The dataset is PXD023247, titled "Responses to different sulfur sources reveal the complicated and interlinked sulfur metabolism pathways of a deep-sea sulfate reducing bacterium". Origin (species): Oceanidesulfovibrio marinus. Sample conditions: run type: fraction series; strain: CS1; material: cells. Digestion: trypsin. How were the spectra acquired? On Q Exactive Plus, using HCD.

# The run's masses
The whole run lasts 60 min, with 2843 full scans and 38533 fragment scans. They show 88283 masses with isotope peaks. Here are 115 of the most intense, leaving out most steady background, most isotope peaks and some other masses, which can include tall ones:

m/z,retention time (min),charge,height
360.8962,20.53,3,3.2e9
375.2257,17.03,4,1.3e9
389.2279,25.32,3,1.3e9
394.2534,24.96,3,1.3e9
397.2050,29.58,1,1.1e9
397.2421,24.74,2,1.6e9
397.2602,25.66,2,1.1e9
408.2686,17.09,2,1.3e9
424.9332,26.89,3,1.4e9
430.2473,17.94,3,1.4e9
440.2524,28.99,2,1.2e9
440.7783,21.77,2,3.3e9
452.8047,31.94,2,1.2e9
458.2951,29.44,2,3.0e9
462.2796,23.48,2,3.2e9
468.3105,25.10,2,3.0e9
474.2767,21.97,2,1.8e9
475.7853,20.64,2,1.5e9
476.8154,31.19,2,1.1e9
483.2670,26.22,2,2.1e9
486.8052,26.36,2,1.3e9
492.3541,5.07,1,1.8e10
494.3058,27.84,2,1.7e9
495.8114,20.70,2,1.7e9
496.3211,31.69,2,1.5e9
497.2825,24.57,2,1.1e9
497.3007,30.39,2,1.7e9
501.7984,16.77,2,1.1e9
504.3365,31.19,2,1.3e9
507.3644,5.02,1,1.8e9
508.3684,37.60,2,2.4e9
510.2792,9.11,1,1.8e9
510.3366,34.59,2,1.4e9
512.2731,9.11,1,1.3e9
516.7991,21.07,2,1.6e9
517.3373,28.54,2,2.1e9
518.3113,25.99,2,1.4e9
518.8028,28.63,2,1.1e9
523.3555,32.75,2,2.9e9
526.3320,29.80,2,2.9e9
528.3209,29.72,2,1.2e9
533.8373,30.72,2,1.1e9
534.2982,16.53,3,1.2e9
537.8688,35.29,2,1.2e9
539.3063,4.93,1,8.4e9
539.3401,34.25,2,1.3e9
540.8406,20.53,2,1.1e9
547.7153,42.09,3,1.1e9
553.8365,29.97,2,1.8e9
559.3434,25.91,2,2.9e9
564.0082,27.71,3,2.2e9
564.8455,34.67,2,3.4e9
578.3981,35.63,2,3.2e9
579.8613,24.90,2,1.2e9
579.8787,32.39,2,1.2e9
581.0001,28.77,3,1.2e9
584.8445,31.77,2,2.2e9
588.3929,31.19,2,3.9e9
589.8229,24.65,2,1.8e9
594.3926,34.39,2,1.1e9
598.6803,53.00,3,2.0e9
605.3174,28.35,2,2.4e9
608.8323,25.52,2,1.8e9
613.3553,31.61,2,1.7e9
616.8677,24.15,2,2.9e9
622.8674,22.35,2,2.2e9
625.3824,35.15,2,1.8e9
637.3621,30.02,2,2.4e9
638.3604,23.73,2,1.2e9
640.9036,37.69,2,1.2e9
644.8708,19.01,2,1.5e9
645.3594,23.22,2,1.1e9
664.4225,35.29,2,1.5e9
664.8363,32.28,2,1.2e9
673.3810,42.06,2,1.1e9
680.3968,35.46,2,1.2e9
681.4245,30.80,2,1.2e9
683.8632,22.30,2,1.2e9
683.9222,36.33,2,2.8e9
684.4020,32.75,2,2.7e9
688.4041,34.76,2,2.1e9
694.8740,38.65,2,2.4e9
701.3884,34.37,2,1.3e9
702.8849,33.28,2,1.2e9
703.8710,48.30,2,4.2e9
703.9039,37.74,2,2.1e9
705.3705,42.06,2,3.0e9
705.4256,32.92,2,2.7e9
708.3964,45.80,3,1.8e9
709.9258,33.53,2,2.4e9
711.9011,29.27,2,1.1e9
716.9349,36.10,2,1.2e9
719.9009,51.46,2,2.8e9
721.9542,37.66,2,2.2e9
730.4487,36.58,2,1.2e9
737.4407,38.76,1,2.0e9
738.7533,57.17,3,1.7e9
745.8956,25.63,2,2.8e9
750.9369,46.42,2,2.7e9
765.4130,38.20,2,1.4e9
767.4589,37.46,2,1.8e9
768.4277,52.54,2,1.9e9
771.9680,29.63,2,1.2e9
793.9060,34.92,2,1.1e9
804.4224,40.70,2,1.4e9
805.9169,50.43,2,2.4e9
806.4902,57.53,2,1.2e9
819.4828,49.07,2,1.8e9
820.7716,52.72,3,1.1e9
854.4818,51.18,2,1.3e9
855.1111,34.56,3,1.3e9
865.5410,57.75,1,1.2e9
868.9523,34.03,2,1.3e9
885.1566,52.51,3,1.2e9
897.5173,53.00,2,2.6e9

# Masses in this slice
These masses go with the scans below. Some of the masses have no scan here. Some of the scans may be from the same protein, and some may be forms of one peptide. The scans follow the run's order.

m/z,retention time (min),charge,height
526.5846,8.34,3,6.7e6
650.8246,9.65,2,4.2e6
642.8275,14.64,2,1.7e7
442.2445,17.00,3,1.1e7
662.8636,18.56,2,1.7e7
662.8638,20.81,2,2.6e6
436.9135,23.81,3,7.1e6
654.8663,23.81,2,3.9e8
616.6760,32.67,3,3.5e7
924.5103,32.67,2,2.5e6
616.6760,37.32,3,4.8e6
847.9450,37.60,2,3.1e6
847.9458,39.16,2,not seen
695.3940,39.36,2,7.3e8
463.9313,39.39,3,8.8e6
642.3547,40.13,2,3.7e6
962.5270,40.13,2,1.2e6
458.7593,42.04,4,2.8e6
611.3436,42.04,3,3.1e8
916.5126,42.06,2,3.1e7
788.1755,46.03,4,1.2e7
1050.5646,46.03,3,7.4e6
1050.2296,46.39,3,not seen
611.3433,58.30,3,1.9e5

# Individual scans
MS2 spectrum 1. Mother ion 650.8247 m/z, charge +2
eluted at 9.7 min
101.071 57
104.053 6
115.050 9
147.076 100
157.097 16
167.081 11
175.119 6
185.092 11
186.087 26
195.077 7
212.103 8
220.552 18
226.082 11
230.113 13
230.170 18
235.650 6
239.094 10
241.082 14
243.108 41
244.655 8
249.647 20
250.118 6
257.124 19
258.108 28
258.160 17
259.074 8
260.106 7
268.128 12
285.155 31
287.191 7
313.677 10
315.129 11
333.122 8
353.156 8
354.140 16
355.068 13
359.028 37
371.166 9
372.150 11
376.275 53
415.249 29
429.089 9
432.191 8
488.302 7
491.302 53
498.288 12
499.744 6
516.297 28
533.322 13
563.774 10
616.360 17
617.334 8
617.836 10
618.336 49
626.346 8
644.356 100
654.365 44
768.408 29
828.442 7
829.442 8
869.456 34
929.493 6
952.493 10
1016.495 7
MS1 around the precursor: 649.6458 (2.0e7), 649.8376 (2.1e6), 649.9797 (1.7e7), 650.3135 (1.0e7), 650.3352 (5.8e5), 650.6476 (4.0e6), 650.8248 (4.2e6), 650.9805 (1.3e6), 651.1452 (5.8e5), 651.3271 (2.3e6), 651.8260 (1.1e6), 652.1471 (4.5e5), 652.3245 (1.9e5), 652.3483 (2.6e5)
Match: VGQM(ox)TNYDK(tmt)
Probability correct: 0.99
Other contenders: none in contention
From: DNA-directed RNA polymerase subunit alpha (rpoA, A0A6P1ZEJ3)
Labelled peaks: {"immonium Q": 101.071, "immonium M": 104.053, "b2": 157.097, "whole tag": 230.170, "b3-NH3": 268.128, "b3": 285.155, "internal GQM(ox)": 333.122, "y1": 376.275, "b4": 432.191, "y2": 491.302, "y6-H2O++": 499.744, "y7-H2O++": 563.774, "y3": 654.365, "y4": 768.408, "y5": 869.456, "y6-CH4SO": 952.493, "y6": 1016.495}

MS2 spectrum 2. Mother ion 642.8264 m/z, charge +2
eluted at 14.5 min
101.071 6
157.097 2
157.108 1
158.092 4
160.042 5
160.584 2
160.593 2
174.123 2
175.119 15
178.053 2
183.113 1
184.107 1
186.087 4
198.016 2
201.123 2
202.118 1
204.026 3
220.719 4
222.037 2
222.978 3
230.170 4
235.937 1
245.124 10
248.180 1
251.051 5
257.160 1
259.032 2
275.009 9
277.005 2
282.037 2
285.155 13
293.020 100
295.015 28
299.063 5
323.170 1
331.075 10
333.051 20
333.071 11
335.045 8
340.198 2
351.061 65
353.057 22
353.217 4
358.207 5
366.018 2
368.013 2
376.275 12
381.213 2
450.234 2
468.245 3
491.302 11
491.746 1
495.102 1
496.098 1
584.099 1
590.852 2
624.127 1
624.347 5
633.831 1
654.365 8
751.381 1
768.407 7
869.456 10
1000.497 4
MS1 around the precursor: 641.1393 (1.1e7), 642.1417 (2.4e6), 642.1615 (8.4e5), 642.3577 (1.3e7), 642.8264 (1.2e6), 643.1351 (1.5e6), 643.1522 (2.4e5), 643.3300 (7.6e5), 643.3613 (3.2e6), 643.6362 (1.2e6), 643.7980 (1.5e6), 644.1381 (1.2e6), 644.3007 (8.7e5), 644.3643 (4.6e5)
Against scan 1, this peptide measures about 16.00 Da lighter. Shared peaks include scan 1's b2, b3, y1, y2, y3, y4 and y5. Shifted by that mass: that scan's y6 to 1000.497.
Match: VGQMTNYDK(tmt)
Probability correct: 0.99
Other contenders: none in contention
From: DNA-directed RNA polymerase subunit alpha (rpoA, A0A6P1ZEJ3)
Labelled peaks: {"immonium Q": 101.071, "b2": 157.097, "whole tag": 230.170, "a3": 257.160, "b3": 285.155, "y1": 376.275, "y2": 491.302, "y6-H2O++": 491.746, "y3": 654.365, "y4-NH3": 751.381, "y4": 768.407, "y5": 869.456, "y6": 1000.497}

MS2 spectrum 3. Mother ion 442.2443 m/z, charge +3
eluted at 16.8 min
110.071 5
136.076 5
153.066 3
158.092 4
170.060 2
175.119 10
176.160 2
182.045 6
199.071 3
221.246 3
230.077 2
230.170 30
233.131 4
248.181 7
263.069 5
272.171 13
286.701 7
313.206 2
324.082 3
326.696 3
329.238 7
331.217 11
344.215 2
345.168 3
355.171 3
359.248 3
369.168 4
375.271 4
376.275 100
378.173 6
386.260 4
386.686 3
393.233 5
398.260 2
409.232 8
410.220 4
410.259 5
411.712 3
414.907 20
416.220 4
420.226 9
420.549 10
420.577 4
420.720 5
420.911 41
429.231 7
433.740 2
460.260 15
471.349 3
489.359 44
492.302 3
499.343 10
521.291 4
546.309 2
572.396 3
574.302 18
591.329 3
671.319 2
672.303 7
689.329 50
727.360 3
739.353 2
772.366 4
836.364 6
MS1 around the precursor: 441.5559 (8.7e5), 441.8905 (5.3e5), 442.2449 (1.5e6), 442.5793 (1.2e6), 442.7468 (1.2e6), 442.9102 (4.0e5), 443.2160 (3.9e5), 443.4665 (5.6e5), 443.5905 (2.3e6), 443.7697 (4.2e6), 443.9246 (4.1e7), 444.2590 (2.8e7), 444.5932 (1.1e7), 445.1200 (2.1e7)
Match: (tmt)-TENDM(ox)LK(tmt)
Probability correct: 0.99
Other contenders: none in contention
From: DNA-directed RNA polymerase subunit alpha (rpoA, A0A6P1ZEJ3)
Labelled peaks: {"internal ND": 230.077, "whole tag": 230.170, "internal DM(ox)": 263.069, "b1": 331.217, "y1-NH3": 359.248, "y1": 376.275, "precursor-CH4SO+++": 420.911, "b2": 460.260, "y2-H2O": 471.349, "y2": 489.359, "a3": 546.309, "y3-CH4SO": 572.396, "b3": 574.302, "b4-H2O": 671.319, "b4-NH3": 672.303, "b4": 689.329, "b5-CH4SO": 772.366, "b5": 836.364}

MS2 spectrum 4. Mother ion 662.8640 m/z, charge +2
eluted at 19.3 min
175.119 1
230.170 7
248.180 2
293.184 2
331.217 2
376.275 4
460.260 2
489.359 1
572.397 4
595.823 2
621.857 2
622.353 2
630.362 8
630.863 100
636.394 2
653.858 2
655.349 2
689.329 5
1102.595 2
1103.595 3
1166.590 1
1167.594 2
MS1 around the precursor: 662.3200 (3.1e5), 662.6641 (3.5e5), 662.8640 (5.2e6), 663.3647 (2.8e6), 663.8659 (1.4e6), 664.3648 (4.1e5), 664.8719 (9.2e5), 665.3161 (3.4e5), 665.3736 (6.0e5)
Same neutral mass as scan 3, in a different charge state, but 3 min later. Shared peaks include that scan's b1, b2, b4, y1 and y2.
Match: (tmt)-TENDM(ox)LK(tmt)
Probability correct: 0.90
Other contenders: none in contention
From: DNA-directed RNA polymerase subunit alpha (rpoA, A0A6P1ZEJ3)
Labelled peaks: {"whole tag": 230.170, "b1": 331.217, "y1": 376.275, "b2": 460.260, "y2": 489.359, "y3-CH4SO": 572.397, "precursor-CH4SO++": 630.863, "y3": 636.394, "precursor-H2O++": 653.858, "b4": 689.329}

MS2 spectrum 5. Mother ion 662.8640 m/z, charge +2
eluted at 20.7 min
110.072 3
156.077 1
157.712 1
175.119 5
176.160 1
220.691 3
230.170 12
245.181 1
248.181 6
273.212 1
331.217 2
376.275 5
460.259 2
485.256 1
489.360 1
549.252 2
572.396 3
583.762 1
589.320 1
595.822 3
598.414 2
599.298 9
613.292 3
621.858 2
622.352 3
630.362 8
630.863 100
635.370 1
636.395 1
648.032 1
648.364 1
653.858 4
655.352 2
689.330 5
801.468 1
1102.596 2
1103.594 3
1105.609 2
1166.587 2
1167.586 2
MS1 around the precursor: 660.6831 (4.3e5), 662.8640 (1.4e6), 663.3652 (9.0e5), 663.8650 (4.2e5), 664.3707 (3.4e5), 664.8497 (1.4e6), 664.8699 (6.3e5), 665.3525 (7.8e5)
Same precursor as scan 4. Shared peaks include scan 4's b1, b2, b4, y1, y2 and y3.
Match: (tmt)-TENDM(ox)LK(tmt)
Probability correct: 0.90
Other contenders: none in contention
From: DNA-directed RNA polymerase subunit alpha (rpoA, A0A6P1ZEJ3)
Labelled peaks: {"whole tag": 230.170, "b1": 331.217, "y1": 376.275, "b2": 460.259, "y2": 489.360, "y3-CH4SO": 572.396, "precursor-CH4SO++": 630.863, "y3": 636.395, "precursor-H2O++": 653.858, "b4": 689.330, "y5-CH4SO": 801.468}

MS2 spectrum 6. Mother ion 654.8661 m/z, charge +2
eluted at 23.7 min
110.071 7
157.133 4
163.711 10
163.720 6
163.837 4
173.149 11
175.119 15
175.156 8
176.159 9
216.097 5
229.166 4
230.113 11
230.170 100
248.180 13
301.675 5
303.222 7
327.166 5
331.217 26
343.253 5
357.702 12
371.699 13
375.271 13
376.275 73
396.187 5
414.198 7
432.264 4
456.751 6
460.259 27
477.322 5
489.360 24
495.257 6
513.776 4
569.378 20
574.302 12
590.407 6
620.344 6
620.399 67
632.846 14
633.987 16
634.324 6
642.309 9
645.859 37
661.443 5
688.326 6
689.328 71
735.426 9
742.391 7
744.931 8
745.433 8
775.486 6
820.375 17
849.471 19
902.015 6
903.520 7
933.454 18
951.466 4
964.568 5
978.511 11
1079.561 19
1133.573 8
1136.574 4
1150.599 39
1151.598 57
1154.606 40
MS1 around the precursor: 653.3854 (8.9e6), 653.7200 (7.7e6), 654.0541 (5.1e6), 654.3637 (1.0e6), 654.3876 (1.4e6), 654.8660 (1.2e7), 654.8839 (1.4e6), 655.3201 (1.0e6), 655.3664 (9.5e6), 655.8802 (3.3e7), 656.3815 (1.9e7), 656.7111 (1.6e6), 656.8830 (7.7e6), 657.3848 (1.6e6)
Compared with scan 3, the neutral mass is about 15.99 Da lighter. Recurring here: that scan's b1, b2, b3, b4, y1 and y2. Shifted by that mass: that scan's b5 to 820.375.
Match: (tmt)-TENDMLK(tmt)
Probability correct: 0.99
Other contenders: none in contention
From: DNA-directed RNA polymerase subunit alpha (rpoA, A0A6P1ZEJ3)
Labelled peaks: {"whole tag": 230.170, "a1": 303.222, "b1": 331.217, "y1": 376.275, "a2": 432.264, "b2": 460.259, "y2": 489.360, "b3": 574.302, "y3": 620.399, "precursor-H2O++": 645.859, "b4": 689.328, "y4": 735.426, "b5": 820.375, "y5": 849.471, "b6": 933.454, "y6": 978.511}

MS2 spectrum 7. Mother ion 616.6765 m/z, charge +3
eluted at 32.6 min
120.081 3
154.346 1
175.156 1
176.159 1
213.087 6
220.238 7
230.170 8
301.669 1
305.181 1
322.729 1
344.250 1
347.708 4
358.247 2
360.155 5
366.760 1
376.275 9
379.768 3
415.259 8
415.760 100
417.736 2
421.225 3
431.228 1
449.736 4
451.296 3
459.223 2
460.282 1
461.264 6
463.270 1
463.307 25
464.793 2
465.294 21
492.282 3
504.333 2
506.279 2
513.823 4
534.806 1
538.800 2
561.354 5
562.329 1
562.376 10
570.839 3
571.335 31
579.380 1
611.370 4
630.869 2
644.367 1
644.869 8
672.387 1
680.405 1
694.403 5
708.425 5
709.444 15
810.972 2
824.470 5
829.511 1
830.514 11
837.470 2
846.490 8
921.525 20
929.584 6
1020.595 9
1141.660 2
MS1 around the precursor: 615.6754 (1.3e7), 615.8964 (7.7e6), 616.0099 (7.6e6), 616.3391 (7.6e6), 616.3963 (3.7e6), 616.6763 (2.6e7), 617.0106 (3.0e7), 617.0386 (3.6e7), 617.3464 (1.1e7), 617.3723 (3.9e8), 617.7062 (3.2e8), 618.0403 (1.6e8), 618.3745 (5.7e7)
Match: (tmt)-VLHDM(ox)GLEFGQK(tmt)
Probability correct: 0.90
Other contenders: none in contention
From: DNA-directed RNA polymerase subunit alpha (rpoA, A0A6P1ZEJ3)
Labelled peaks: {"immonium F": 120.081, "whole tag": 230.170, "b4++": 347.708, "y1": 376.275, "b5++": 421.225, "b6++": 449.736, "y2": 504.333, "b7++": 506.279, "y3": 561.354, "b3": 579.380, "b4": 694.403, "y4": 708.425, "y5": 837.470}
Likely also present: (tmt)-K(tmt)GADVPDFVSK(tmt) (3+, m/z 617.37): y2 463.307, y3 562.376, y4 709.444, y5 824.470, b4 830.514, y6 921.525, b5 929.584, y7 1020.595, b7 1141.660

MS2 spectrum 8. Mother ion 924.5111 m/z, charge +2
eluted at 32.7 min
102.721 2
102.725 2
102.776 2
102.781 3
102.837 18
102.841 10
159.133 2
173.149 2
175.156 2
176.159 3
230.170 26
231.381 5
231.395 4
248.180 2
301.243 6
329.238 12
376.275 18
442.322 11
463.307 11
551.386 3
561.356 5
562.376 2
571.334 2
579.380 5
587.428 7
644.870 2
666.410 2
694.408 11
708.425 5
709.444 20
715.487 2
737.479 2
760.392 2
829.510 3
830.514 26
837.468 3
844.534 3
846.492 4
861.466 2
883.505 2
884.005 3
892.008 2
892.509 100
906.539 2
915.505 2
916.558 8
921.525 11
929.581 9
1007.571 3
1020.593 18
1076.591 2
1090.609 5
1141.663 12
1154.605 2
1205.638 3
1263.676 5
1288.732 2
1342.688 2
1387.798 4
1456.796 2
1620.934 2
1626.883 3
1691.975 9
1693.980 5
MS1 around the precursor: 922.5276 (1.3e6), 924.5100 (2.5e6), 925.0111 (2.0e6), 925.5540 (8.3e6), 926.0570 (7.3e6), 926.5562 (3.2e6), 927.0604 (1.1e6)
The same neutral mass as scan 7, at another charge and at about the same time. The peaks in common include scan 7's b3, b4, y1, y3, y4 and y5.
Match: (tmt)-VLHDM(ox)GLEFGQK(tmt)
Probability correct: 0.99
Other contenders: none in contention
From: DNA-directed RNA polymerase subunit alpha (rpoA, A0A6P1ZEJ3)
Labelled peaks: {"whole tag": 230.170, "a1": 301.243, "b1": 329.238, "y1": 376.275, "b2": 442.322, "a3": 551.386, "y3": 561.356, "b3": 579.380, "a4": 666.410, "b4": 694.408, "y4": 708.425, "y11++": 760.392, "y5": 837.468, "precursor-CH4SO++": 892.509, "precursor-H2O++": 915.505, "y7": 1007.571, "b8-CH4SO": 1076.591, "y8-CH4SO": 1090.609, "y8": 1154.605, "y9-CH4SO": 1205.638, "y10-CH4SO": 1342.688}

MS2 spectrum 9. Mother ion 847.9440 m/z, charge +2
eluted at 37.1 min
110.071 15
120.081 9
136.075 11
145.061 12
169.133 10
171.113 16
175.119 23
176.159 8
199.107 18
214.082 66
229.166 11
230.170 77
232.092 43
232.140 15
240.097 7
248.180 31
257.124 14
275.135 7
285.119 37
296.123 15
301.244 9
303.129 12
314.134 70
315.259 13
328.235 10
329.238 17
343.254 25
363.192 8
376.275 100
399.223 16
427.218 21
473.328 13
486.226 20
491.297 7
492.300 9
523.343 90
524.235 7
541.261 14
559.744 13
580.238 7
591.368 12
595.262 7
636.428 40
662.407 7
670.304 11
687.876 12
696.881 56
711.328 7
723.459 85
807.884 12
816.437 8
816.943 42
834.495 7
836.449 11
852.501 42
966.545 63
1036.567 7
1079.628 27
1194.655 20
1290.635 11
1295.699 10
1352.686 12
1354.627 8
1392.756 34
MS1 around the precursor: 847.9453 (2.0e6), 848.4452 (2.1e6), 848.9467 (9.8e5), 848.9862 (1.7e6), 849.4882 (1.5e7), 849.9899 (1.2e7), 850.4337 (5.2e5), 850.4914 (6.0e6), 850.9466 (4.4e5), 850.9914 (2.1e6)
Match: SGSAPTDLNESLFK(tmt)
Probability correct: 0.99
Other contenders: none in contention
From: DNA-directed RNA polymerase subunit alpha (rpoA, A0A6P1ZEJ3)
Labelled peaks: {"immonium F": 120.081, "b2": 145.061, "internal PT-CO": 171.113, "internal PT": 199.107, "b3-H2O": 214.082, "whole tag": 230.170, "b3": 232.092, "a4": 275.135, "b4-H2O": 285.119, "internal PTD-H2O": 296.123, "b4": 303.129, "internal PTD": 314.134, "y1": 376.275, "internal PTDL": 427.218, "y2": 523.343, "internal PTDLN": 541.261, "y3": 636.428, "internal PTDLNE": 670.304, "y10-H2O++": 687.876, "y10++": 696.881, "b8-H2O": 711.328, "y4": 723.459, "y5-H2O": 834.495, "y5": 852.501, "y6": 966.545, "y7": 1079.628, "y8": 1194.655, "y9": 1295.699, "y10": 1392.756}

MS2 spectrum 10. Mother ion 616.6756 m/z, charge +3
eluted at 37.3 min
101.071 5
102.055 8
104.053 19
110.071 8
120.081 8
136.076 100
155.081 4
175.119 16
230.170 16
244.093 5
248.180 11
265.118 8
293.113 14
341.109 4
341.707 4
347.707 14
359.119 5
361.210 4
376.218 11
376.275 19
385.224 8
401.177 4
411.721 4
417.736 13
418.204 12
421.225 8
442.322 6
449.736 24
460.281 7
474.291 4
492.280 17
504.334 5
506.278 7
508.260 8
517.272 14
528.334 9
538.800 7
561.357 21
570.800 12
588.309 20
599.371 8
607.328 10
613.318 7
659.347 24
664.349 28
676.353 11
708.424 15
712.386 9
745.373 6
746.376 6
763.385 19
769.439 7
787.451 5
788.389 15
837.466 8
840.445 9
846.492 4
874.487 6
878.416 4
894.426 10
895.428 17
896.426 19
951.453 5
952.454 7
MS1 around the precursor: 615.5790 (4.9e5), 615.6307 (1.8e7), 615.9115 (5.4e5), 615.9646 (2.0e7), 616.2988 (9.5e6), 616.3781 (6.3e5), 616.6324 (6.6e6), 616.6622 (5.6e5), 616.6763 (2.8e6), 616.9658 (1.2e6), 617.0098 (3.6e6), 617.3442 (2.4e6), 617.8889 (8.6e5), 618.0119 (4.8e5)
The same neutral mass as scan 8, in a different charge state, but 5 min later. Shared peaks include that scan's b2, y1, y3, y4 and y5.
Match: (tmt)-VLHDM(ox)GLEFGQK(tmt)
Probability correct: 0.99
Other contenders: none in contention
From: DNA-directed RNA polymerase subunit alpha (rpoA, A0A6P1ZEJ3)
Labelled peaks: {"immonium Q": 101.071, "immonium E": 102.055, "immonium M": 104.053, "immonium H": 110.071, "immonium F": 120.081, "whole tag": 230.170, "b4++": 347.707, "y1": 376.275, "b5++": 421.225, "b2": 442.322, "b6++": 449.736, "y2": 504.334, "b7++": 506.278, "y3": 561.357, "b8++": 570.800, "y4": 708.424, "y5": 837.466}
Likely also present: (tmt)-MLSDSMYEAAVNER (3+, m/z 615.63): y1 175.119, y3 418.204, b2 474.291, y4 517.272, y5 588.309, y6 659.347, b4 676.353, b5 763.385, y7 788.389, b6 894.426, y8 951.453

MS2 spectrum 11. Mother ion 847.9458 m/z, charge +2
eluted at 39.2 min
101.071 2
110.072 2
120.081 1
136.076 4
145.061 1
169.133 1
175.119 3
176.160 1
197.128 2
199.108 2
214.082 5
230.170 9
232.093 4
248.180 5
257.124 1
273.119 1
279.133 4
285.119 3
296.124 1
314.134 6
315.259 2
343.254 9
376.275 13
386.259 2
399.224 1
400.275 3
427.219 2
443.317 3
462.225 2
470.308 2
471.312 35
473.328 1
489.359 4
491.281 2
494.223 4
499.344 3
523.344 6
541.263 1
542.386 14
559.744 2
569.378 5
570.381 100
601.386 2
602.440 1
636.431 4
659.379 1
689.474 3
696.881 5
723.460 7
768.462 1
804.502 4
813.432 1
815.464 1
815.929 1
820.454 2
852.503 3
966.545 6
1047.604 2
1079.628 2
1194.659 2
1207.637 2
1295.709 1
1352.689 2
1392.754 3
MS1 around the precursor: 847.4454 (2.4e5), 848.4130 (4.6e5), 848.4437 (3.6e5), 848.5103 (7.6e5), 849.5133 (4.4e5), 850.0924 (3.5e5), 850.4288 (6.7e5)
The same precursor as scan 9, but 2 min later. Shared peaks include that scan's y4, y5, y6, y7, y8, y9, y10 and y10++.
Match: SGSAPTDLNESLFK(tmt)
Probability correct: 0.99
Other contenders: none in contention
From: DNA-directed RNA polymerase subunit alpha (rpoA, A0A6P1ZEJ3)
Labelled peaks: {"immonium F": 120.081, "b2": 145.061, "b3-H2O": 214.082, "whole tag": 230.170, "b3": 232.093, "b4-H2O": 285.119, "internal PTD-H2O": 296.124, "internal PTD": 314.134, "y1": 376.275, "internal PTDL": 427.219, "y2": 523.344, "internal PTDLN": 541.263, "y3": 636.431, "y10++": 696.881, "y4": 723.460, "y5": 852.503, "y6": 966.545, "y7": 1079.628, "y8": 1194.659, "y9": 1295.709, "y10": 1392.754}

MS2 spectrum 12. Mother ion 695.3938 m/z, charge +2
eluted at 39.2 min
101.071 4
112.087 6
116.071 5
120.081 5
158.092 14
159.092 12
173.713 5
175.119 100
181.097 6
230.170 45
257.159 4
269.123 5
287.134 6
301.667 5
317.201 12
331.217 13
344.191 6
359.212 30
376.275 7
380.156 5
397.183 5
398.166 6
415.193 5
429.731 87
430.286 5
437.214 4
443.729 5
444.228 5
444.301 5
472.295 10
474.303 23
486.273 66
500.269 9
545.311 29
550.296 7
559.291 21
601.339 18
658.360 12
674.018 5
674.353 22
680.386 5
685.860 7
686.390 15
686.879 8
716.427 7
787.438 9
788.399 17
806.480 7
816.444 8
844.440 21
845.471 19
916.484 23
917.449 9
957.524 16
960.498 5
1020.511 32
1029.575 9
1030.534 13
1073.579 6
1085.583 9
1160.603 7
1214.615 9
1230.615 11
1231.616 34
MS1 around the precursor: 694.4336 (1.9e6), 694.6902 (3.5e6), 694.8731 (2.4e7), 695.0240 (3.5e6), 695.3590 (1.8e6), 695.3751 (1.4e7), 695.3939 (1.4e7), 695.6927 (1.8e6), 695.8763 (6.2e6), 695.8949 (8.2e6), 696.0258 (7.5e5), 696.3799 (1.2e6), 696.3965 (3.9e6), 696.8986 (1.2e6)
Match: (tmt)-SIDELELSVR
Probability correct: 0.99
Other contenders: none in contention
From: DNA-directed RNA polymerase subunit alpha (rpoA, A0A6P1ZEJ3)
Labelled peaks: {"immonium R-NH3": 112.087, "y1-NH3": 158.092, "y1": 175.119, "whole tag": 230.170, "y2-NH3": 257.159, "b1": 317.201, "y3-NH3": 344.191, "b2": 430.286, "y4": 474.303, "b3": 545.311, "b4": 674.353, "precursor-H2O++": 686.390, "precursor-NH3++": 686.879, "y6": 716.427, "b5": 787.438, "y7": 845.471, "b6": 916.484, "y8": 960.498, "y9": 1073.579}
Likely also present: (tmt)-ELEGWLQER (2+, m/z 694.87): b2 472.295, b3 601.339, b4 658.360, y6 788.399, b5 844.440, y7 917.449, b6 957.524, y8 1030.534, b7 1085.583, b8 1214.615

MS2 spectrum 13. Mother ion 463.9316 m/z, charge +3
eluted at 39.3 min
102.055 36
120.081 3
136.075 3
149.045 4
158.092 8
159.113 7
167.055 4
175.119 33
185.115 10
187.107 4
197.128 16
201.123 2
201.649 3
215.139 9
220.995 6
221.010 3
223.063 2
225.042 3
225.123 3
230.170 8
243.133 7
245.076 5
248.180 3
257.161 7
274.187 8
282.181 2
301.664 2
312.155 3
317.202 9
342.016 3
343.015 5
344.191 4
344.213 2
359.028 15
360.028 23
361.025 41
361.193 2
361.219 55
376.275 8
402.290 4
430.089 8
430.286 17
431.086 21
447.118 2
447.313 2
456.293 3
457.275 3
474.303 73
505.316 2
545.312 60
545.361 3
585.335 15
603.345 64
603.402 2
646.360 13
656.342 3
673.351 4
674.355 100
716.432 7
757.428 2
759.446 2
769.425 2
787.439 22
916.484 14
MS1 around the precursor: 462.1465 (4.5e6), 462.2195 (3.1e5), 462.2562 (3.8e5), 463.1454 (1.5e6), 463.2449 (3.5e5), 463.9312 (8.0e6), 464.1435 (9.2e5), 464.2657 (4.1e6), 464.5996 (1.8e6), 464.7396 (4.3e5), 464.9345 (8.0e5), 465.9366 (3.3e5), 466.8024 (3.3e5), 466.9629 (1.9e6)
Same neutral mass as scan 12, in a different charge state and at about the same time. Shared peaks include that scan's b2, b3, b4, b5, b6, y1, y4 and y6.
Match: (tmt)-SIDELELSVR
Probability correct: 0.99
Other contenders: none in contention
From: DNA-directed RNA polymerase subunit alpha (rpoA, A0A6P1ZEJ3)
Labelled peaks: {"immonium E": 102.055, "y1-NH3": 158.092, "internal SV-CO": 159.113, "y1": 175.119, "internal SV": 187.107, "internal LS": 201.123, "internal EL-CO": 215.139, "internal EL-H2O": 225.123, "whole tag": 230.170, "internal EL": 243.133, "internal DE": 245.076, "y2-NH3": 257.161, "y2": 274.187, "b1": 317.202, "y3-NH3": 344.191, "y3": 361.219, "a2": 402.290, "b2": 430.286, "y4-H2O": 456.293, "y4-NH3": 457.275, "y4": 474.303, "b3": 545.312, "y5-H2O": 585.335, "y5": 603.345, "a4": 646.360, "b4-H2O": 656.342, "b4": 674.355, "y6": 716.432, "a5": 759.446, "b5-H2O": 769.425, "b5": 787.439, "b6": 916.484}

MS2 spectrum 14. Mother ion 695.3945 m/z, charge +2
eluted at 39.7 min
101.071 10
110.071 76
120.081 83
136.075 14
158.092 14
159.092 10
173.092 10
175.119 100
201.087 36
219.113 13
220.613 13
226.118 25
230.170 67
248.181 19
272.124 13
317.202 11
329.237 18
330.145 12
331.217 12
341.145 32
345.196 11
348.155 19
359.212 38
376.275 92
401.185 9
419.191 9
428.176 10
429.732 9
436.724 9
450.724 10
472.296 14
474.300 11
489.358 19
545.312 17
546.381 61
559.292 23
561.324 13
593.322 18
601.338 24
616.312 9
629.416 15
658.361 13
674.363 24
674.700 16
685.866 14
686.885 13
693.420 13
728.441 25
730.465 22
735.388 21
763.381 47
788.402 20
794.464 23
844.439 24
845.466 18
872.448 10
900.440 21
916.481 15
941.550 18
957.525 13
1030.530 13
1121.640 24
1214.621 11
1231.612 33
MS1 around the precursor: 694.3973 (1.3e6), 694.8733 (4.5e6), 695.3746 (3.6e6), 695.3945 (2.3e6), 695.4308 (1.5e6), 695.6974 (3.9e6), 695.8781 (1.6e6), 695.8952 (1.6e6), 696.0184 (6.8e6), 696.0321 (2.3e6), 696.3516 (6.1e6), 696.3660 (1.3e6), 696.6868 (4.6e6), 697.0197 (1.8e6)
The same precursor as scan 12. Shared peaks include that scan's b1, b3, b6, y1, y4 and y7.
Match: (tmt)-SIDELELSVR
Probability correct: 0.90
Other contenders: none in contention
From: DNA-directed RNA polymerase subunit alpha (rpoA, A0A6P1ZEJ3)
Labelled peaks: {"y1-NH3": 158.092, "y1": 175.119, "whole tag": 230.170, "b1": 317.202, "y4": 474.300, "b3": 545.312, "precursor-NH3++": 686.885, "y7": 845.466, "b6": 916.481}
Likely also present: (tmt)-ELEGWLQER (2+, m/z 694.87): b2 472.296, b3 601.338, b4 658.361, y6 788.402, b5 844.439, b6 957.525, y8 1030.530, b8 1214.621

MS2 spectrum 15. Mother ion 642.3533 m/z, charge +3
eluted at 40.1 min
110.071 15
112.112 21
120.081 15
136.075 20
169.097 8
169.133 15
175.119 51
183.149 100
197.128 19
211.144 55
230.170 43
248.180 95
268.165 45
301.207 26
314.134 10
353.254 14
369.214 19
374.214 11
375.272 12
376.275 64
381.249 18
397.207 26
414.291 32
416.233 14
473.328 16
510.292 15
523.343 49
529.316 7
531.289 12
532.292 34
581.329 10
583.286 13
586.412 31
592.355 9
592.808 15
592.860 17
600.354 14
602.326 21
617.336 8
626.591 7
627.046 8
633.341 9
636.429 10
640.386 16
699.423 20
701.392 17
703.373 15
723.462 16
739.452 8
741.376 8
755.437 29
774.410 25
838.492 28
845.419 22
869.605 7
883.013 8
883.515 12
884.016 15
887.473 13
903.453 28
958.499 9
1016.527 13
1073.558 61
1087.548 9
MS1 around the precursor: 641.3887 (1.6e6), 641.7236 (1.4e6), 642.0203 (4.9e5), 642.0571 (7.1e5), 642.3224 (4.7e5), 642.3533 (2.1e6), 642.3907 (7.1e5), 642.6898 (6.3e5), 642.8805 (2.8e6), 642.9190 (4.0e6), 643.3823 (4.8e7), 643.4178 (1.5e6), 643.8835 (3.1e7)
Match: (tmt)-SGSAPTDLNESLFK(tmt) isolated at M+1
Probability correct: 0.98
Other contenders: none in contention
From: DNA-directed RNA polymerase subunit alpha (rpoA, A0A6P1ZEJ3)
Labelled peaks: {"immonium F": 120.081, "whole tag": 230.170, "y1": 376.275, "y2": 523.343, "b4": 532.292, "y3": 636.429, "y4": 723.462, "b7": 845.419, "b8": 958.499}

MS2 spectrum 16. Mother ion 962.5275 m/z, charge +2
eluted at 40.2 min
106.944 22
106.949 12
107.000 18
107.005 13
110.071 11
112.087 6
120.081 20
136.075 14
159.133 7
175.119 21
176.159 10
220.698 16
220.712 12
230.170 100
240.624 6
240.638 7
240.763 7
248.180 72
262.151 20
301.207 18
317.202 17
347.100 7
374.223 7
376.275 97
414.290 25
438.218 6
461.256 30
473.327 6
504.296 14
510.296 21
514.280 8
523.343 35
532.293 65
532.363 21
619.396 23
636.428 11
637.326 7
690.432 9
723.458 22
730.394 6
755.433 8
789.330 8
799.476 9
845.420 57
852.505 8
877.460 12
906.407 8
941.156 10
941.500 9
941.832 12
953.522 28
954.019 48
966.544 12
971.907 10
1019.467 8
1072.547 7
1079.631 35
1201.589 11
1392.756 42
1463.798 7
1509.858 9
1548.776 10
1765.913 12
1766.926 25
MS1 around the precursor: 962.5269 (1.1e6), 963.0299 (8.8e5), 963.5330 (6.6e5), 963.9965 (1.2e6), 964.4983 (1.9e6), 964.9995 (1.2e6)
Relative to scan 11, this peptide measures about 229.16 Da heavier. Shared peaks include that scan's y1, y2, y3, y4, y5, y6, y7 and y10. Moved by the same mass: scan 11's b2 to 374.223, b3 to 461.256.
Match: (tmt)-SGSAPTDLNESLFK(tmt)
Probability correct: 0.99
Other contenders: none in contention
From: DNA-directed RNA polymerase subunit alpha (rpoA, A0A6P1ZEJ3)
Labelled peaks: {"immonium F": 120.081, "whole tag": 230.170, "b1": 317.202, "b2": 374.223, "y1": 376.275, "b3": 461.256, "a4": 504.296, "b4-H2O": 514.280, "y2": 523.343, "b4": 532.293, "y3-NH3": 619.396, "y3": 636.428, "y4": 723.458, "b6": 730.394, "b7": 845.420, "y5": 852.505, "precursor-H2O++": 953.522, "precursor-NH3++": 954.019, "y6": 966.544, "b9": 1072.547, "y7": 1079.631, "b10": 1201.589, "y10": 1392.756, "y11": 1463.798, "b13": 1548.776}

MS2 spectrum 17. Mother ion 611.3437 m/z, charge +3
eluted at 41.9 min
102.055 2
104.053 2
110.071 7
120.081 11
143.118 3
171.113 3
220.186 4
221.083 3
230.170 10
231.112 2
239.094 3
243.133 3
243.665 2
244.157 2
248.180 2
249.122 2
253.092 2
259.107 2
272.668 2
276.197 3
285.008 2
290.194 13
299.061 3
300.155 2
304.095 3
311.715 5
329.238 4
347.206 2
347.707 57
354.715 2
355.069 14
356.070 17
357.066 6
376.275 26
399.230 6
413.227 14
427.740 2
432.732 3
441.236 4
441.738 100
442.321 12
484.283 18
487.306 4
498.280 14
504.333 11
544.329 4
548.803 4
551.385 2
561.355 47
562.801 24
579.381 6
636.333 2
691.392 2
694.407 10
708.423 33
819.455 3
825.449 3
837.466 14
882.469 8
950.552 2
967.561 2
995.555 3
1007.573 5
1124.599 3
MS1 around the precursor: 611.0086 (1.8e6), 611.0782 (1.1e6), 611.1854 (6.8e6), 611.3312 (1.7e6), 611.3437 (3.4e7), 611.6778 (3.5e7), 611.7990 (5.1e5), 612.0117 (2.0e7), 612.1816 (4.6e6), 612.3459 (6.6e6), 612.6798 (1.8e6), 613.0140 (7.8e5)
Relative to scan 10, the neutral mass is about 16.00 Da lighter. Recurring here: scan 10's b2, b4++, y1, y2, y3, y4 and y5. Shifted by that mass, divided by the ion's charge: scan 10's b5++ to 413.227, b6++ to 441.738, b7++ to 498.280, b8++ to 562.801.
Match: (tmt)-VLHDMGLEFGQK(tmt)
Probability correct: 0.99
Other contenders: none in contention
From: DNA-directed RNA polymerase subunit alpha (rpoA, A0A6P1ZEJ3)
Labelled peaks: {"immonium E": 102.055, "immonium M": 104.053, "immonium H": 110.071, "immonium F": 120.081, "internal GL-CO": 143.118, "internal GL": 171.113, "whole tag": 230.170, "internal LE": 243.133, "y2-NH3++": 244.157, "internal HD": 253.092, "y3-NH3++": 272.668, "b3++": 290.194, "internal GLE": 300.155, "internal DMG": 304.095, "b1": 329.238, "b4++": 347.707, "y4++": 354.715, "y1": 376.275, "b5++": 413.227, "b6-H2O++": 432.732, "b6++": 441.738, "b2": 442.321, "y2-NH3": 487.306, "b7++": 498.280, "y2": 504.333, "y3-NH3": 544.329, "a3": 551.385, "y3": 561.355, "b8++": 562.801, "b3": 579.381, "b9++": 636.333, "y4-NH3": 691.392, "b4": 694.407, "y4": 708.423, "y5-H2O": 819.455, "b5": 825.449, "y5": 837.466, "b6": 882.469, "y6": 950.552, "a7": 967.561, "b7": 995.555, "y7": 1007.573, "b8": 1124.599}

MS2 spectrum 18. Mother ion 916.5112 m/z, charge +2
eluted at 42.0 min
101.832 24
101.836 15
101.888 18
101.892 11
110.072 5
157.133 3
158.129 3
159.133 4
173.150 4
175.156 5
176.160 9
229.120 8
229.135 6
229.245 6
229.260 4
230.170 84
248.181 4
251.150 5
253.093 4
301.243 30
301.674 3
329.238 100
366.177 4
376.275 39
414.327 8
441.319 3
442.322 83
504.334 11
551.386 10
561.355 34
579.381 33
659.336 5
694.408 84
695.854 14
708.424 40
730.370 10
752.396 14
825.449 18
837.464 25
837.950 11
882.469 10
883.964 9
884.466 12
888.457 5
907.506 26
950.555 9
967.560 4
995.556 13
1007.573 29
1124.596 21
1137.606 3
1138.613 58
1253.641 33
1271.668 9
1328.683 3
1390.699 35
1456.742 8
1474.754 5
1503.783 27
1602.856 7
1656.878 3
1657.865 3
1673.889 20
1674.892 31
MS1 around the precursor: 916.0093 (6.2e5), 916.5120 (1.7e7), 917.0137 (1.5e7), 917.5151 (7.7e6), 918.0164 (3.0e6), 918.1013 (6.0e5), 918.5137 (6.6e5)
Same neutral mass as scan 17, in a different charge state and at about the same time. The peaks in common include that scan's b8, y1, y2, y3, y4, y5, y6 and y7.
Match: (tmt)-VLHDMGLEFGQK(tmt)
Probability correct: 0.99
Other contenders: none in contention
From: DNA-directed RNA polymerase subunit alpha (rpoA, A0A6P1ZEJ3)
Labelled peaks: {"immonium H": 110.072, "whole tag": 230.170, "internal LH": 251.150, "internal HD": 253.093, "a1": 301.243, "b1": 329.238, "internal LHD": 366.177, "y1": 376.275, "a2": 414.327, "b2": 442.322, "y2": 504.334, "a3": 551.386, "y3": 561.355, "b3": 579.381, "b4": 694.408, "y10++": 695.854, "y4": 708.424, "y11++": 752.396, "b5": 825.449, "y5": 837.464, "b6": 882.469, "precursor-H2O++": 907.506, "y6": 950.555, "a7": 967.560, "b7": 995.556, "y7": 1007.573, "b8": 1124.596, "y8": 1138.613, "y9": 1253.641, "b9": 1271.668, "b10": 1328.683, "y10": 1390.699, "b11": 1456.742, "y11": 1503.783}

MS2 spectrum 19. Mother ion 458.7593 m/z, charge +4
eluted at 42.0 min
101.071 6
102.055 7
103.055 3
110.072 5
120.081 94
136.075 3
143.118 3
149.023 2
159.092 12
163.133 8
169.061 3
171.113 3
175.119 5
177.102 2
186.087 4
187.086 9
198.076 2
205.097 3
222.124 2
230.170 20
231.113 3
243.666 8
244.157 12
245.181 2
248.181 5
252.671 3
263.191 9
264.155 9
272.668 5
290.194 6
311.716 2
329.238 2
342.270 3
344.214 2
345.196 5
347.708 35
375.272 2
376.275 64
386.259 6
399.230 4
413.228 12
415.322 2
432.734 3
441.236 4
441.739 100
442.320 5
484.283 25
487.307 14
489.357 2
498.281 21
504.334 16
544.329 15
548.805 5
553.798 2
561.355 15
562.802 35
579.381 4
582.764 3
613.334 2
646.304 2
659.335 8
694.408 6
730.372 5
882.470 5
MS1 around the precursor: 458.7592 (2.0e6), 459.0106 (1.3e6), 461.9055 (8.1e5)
The same neutral mass as scan 18, in a different charge state and at about the same time. Recurring here: scan 18's b1, b2, b3, b4, b6, y1, y2 and y3.
Match: (tmt)-VLHDMGLEFGQK(tmt)
Probability correct: 0.99
Other contenders: none in contention
From: DNA-directed RNA polymerase subunit alpha (rpoA, A0A6P1ZEJ3)
Labelled peaks: {"immonium Q": 101.071, "immonium E": 102.055, "immonium H": 110.072, "immonium F": 120.081, "internal GL-CO": 143.118, "internal GL": 171.113, "internal FG-CO": 177.102, "internal GQ": 186.087, "internal FG": 205.097, "whole tag": 230.170, "y2-NH3++": 244.157, "y2++": 252.671, "y3-NH3++": 272.668, "b3++": 290.194, "b1": 329.238, "b4++": 347.708, "y1": 376.275, "b5++": 413.228, "b6-H2O++": 432.734, "b6++": 441.739, "b2": 442.320, "y2-NH3": 487.307, "b7++": 498.281, "y2": 504.334, "y3-NH3": 544.329, "b8-H2O++": 553.798, "y3": 561.355, "b8++": 562.802, "b3": 579.381, "b4": 694.408, "b6": 882.470}

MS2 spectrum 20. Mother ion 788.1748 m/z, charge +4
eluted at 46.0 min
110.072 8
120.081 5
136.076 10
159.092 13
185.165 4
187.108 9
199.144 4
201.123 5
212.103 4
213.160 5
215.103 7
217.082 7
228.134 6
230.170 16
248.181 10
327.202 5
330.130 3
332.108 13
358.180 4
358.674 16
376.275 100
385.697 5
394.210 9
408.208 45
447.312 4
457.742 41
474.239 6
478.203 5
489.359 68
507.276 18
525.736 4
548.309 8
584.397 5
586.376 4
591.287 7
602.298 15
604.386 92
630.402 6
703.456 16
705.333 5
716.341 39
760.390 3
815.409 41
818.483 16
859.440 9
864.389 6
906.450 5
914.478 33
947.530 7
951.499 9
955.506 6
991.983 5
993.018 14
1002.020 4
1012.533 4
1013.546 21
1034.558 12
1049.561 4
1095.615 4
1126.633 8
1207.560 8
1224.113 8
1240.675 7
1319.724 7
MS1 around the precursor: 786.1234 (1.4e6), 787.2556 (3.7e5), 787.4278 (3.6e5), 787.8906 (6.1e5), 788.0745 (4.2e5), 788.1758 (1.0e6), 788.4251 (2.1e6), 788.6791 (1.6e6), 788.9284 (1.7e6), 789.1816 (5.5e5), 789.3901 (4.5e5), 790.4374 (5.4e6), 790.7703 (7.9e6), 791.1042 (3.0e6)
Match: (tmt)-EN(deam)QNVVVLNPDQHIATLSEDVDLK(tmt)
Probability correct: 0.95
Other contenders: none in contention
From: DNA-directed RNA polymerase subunit alpha (rpoA, A0A6P1ZEJ3)
Labelled peaks: {"immonium H": 110.072, "internal VL-CO": 185.165, "internal DV-CO": 187.108, "internal VV": 199.144, "internal LS": 201.123, "internal NP": 212.103, "internal VL": 213.160, "internal DV": 215.103, "internal SE": 217.082, "internal LN": 228.134, "whole tag": 230.170, "internal VLN": 327.202, "internal DVD": 330.130, "internal SED": 332.108, "y1": 376.275, "b2": 474.239, "internal PDQH": 478.203, "y2": 489.359, "y3-H2O": 586.376, "internal PDQHI": 591.287, "b3": 602.298, "y3": 604.386, "y4": 703.456, "b4": 716.341, "b5": 815.409, "y5": 818.483, "b13++": 859.440, "b6": 914.478, "y6": 947.530, "b15++": 951.499, "y15++": 955.506, "b16-H2O++": 993.018, "b16++": 1002.020, "y16++": 1012.533, "b7": 1013.546, "y7": 1034.558, "b17-H2O++": 1049.561, "b8": 1126.633, "b20++": 1224.113, "b9": 1240.675, "y10": 1319.724}

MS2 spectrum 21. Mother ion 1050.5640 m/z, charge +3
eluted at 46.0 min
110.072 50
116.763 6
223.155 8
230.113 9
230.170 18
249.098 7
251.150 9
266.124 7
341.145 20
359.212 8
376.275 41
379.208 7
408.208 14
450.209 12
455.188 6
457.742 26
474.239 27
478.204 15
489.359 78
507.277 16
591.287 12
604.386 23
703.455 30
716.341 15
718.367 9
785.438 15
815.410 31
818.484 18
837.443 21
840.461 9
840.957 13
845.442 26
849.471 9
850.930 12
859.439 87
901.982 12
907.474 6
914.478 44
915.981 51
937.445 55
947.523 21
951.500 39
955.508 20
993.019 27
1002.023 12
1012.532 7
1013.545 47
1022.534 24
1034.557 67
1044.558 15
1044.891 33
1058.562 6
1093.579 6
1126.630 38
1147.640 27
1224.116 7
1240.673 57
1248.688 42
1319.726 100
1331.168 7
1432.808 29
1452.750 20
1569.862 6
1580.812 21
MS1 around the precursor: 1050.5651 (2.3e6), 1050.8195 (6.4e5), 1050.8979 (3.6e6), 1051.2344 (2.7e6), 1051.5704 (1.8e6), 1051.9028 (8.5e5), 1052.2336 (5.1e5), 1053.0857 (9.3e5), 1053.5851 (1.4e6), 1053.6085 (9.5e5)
The same neutral mass as scan 20, at another charge and at about the same time. Shared peaks include scan 20's y3, y4, y5, y6, y7, y10, y15++ and y16++.
Match: (tmt)-EN(deam)QNVVVLNPDQHIATLSEDVDLK(tmt)
Probability correct: 0.95
Other contenders: none in contention
From: DNA-directed RNA polymerase subunit alpha (rpoA, A0A6P1ZEJ3)
Labelled peaks: {"immonium H": 110.072, "internal HI-CO": 223.155, "whole tag": 230.170, "internal HI": 251.150, "internal QH": 266.124, "internal PDQ": 341.145, "b1": 359.212, "y1": 376.275, "internal QHI": 379.208, "internal NPDQ": 455.188, "b2": 474.239, "internal PDQH": 478.204, "y2": 489.359, "internal PDQHI": 591.287, "y3": 604.386, "y4": 703.455, "b4": 716.341, "y12++": 785.438, "b5": 815.410, "y5": 818.484, "y13-H2O++": 840.461, "y13-NH3++": 840.957, "y13++": 849.471, "b13-NH3++": 850.930, "b13++": 859.439, "b14-NH3++": 907.474, "b6": 914.478, "b14++": 915.981, "y6": 947.523, "b15++": 951.500, "y15++": 955.508, "b16-H2O++": 993.019, "b16++": 1002.023, "y16++": 1012.532, "b7": 1013.545, "y7": 1034.557, "precursor-H2O+++": 1044.558, "precursor-NH3+++": 1044.891, "b17++": 1058.562, "b8": 1126.630, "y8": 1147.640, "b20++": 1224.116, "b9": 1240.673, "y9": 1248.688, "y10": 1319.726, "b22++": 1331.168, "y11": 1432.808, "b11": 1452.750, "y12": 1569.862, "b12": 1580.812}

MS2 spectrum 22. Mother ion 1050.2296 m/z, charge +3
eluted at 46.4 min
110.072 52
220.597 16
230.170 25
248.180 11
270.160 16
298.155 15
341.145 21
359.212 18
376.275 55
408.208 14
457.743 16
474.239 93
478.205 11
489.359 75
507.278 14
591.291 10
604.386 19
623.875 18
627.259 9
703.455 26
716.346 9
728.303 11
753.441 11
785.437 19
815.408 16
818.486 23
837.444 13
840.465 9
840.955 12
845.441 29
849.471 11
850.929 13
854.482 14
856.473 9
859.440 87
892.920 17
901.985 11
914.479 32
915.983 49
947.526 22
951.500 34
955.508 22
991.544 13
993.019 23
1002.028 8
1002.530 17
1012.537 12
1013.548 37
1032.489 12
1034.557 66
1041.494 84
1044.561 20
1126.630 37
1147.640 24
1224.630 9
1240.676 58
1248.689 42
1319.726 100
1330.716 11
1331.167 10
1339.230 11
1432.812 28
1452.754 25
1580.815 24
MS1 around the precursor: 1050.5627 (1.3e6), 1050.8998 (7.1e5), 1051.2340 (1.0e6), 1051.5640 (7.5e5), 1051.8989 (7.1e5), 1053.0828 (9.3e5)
Against scan 20, the neutral mass is about 1.00 Da lighter. Recurring here: that scan's y3, y4, y5, y6, y7, y10, y15++ and y16++.
Match: (tmt)-ENQNVVVLNPDQHIATLSEDVDLK(tmt)
Probability correct: 0.90
Other contenders: none in contention
From: DNA-directed RNA polymerase subunit alpha (rpoA, A0A6P1ZEJ3)
Labelled peaks: {"immonium H": 110.072, "whole tag": 230.170, "internal PDQ": 341.145, "b1": 359.212, "y1": 376.275, "internal PDQH": 478.205, "y2": 489.359, "internal PDQHI": 591.291, "y3": 604.386, "y4": 703.455, "y12++": 785.437, "y5": 818.486, "y13-H2O++": 840.465, "y13-NH3++": 840.955, "y13++": 849.471, "y6": 947.526, "y15++": 955.508, "b16-NH3++": 993.019, "y16++": 1012.537, "y7": 1034.557, "precursor-NH3+++": 1044.561, "y8": 1147.640, "y9": 1248.689, "y10": 1319.726, "y11": 1432.812}

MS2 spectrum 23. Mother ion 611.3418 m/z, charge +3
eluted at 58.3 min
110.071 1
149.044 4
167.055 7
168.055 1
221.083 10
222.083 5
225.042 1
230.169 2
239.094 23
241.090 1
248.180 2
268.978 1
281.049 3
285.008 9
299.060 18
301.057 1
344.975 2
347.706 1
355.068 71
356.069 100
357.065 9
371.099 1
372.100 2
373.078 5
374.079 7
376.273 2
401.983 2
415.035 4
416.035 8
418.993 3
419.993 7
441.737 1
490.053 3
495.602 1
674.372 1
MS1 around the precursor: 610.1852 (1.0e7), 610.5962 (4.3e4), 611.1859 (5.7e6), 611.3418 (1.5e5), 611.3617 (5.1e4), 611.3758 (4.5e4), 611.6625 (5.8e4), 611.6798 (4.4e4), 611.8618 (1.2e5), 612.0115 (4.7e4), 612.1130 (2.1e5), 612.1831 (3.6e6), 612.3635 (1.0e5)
Same neutral mass as scan 19, in a different charge state, but 16 min later. Shared peaks include scan 19's b4++, b6++ and y1.
Match: (tmt)-VLHDMGLEFGQK(tmt)
Probability correct: 0.90
Other contenders: none in contention
From: DNA-directed RNA polymerase subunit alpha (rpoA, A0A6P1ZEJ3)
Labelled peaks: {"immonium H": 110.071, "whole tag": 230.169, "b4++": 347.706, "y1": 376.273, "b6++": 441.737}

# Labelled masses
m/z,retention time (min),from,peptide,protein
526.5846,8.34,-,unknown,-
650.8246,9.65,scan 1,VGQM(ox)TNYDK(tmt),rpoA
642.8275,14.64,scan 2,VGQMTNYDK(tmt),rpoA
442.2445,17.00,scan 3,(tmt)-TENDM(ox)LK(tmt),rpoA
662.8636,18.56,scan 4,(tmt)-TENDM(ox)LK(tmt),rpoA
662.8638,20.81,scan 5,(tmt)-TENDM(ox)LK(tmt),rpoA
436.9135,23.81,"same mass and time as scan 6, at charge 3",(tmt)-TENDMLK(tmt),rpoA
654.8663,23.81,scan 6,(tmt)-TENDMLK(tmt),rpoA
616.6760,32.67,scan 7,(tmt)-VLHDM(ox)GLEFGQK(tmt),rpoA
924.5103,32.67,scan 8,(tmt)-VLHDM(ox)GLEFGQK(tmt),rpoA
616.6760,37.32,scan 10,(tmt)-VLHDM(ox)GLEFGQK(tmt),rpoA
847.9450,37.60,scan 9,SGSAPTDLNESLFK(tmt),rpoA
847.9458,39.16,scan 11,SGSAPTDLNESLFK(tmt),rpoA
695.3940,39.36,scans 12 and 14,(tmt)-SIDELELSVR,rpoA
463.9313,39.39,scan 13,(tmt)-SIDELELSVR,rpoA
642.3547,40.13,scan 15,(tmt)-SGSAPTDLNESLFK(tmt) isolated at M+1,rpoA
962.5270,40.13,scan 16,(tmt)-SGSAPTDLNESLFK(tmt),rpoA
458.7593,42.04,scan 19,(tmt)-VLHDMGLEFGQK(tmt),rpoA
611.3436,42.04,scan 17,(tmt)-VLHDMGLEFGQK(tmt),rpoA
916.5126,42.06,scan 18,(tmt)-VLHDMGLEFGQK(tmt),rpoA
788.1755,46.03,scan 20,(tmt)-EN(deam)QNVVVLNPDQHIATLSEDVDLK(tmt),rpoA
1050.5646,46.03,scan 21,(tmt)-EN(deam)QNVVVLNPDQHIATLSEDVDLK(tmt),rpoA
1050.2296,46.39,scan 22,(tmt)-ENQNVVVLNPDQHIATLSEDVDLK(tmt),rpoA
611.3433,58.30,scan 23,(tmt)-VLHDMGLEFGQK(tmt),rpoA

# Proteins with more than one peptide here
- Scans 1, 2, 3, 4, 5, 6, 7, 8, 9, 10, 11, 12, 13, 14, 15, 16, 17, 18, 19, 20, 21, 22 and 23: 6 peptides of DNA-directed RNA polymerase subunit alpha (rpoA, A0A6P1ZEJ3). These scans cover residues 128-151, 199-207, 252-275, 295-301 and 316-327 of its 347 residues.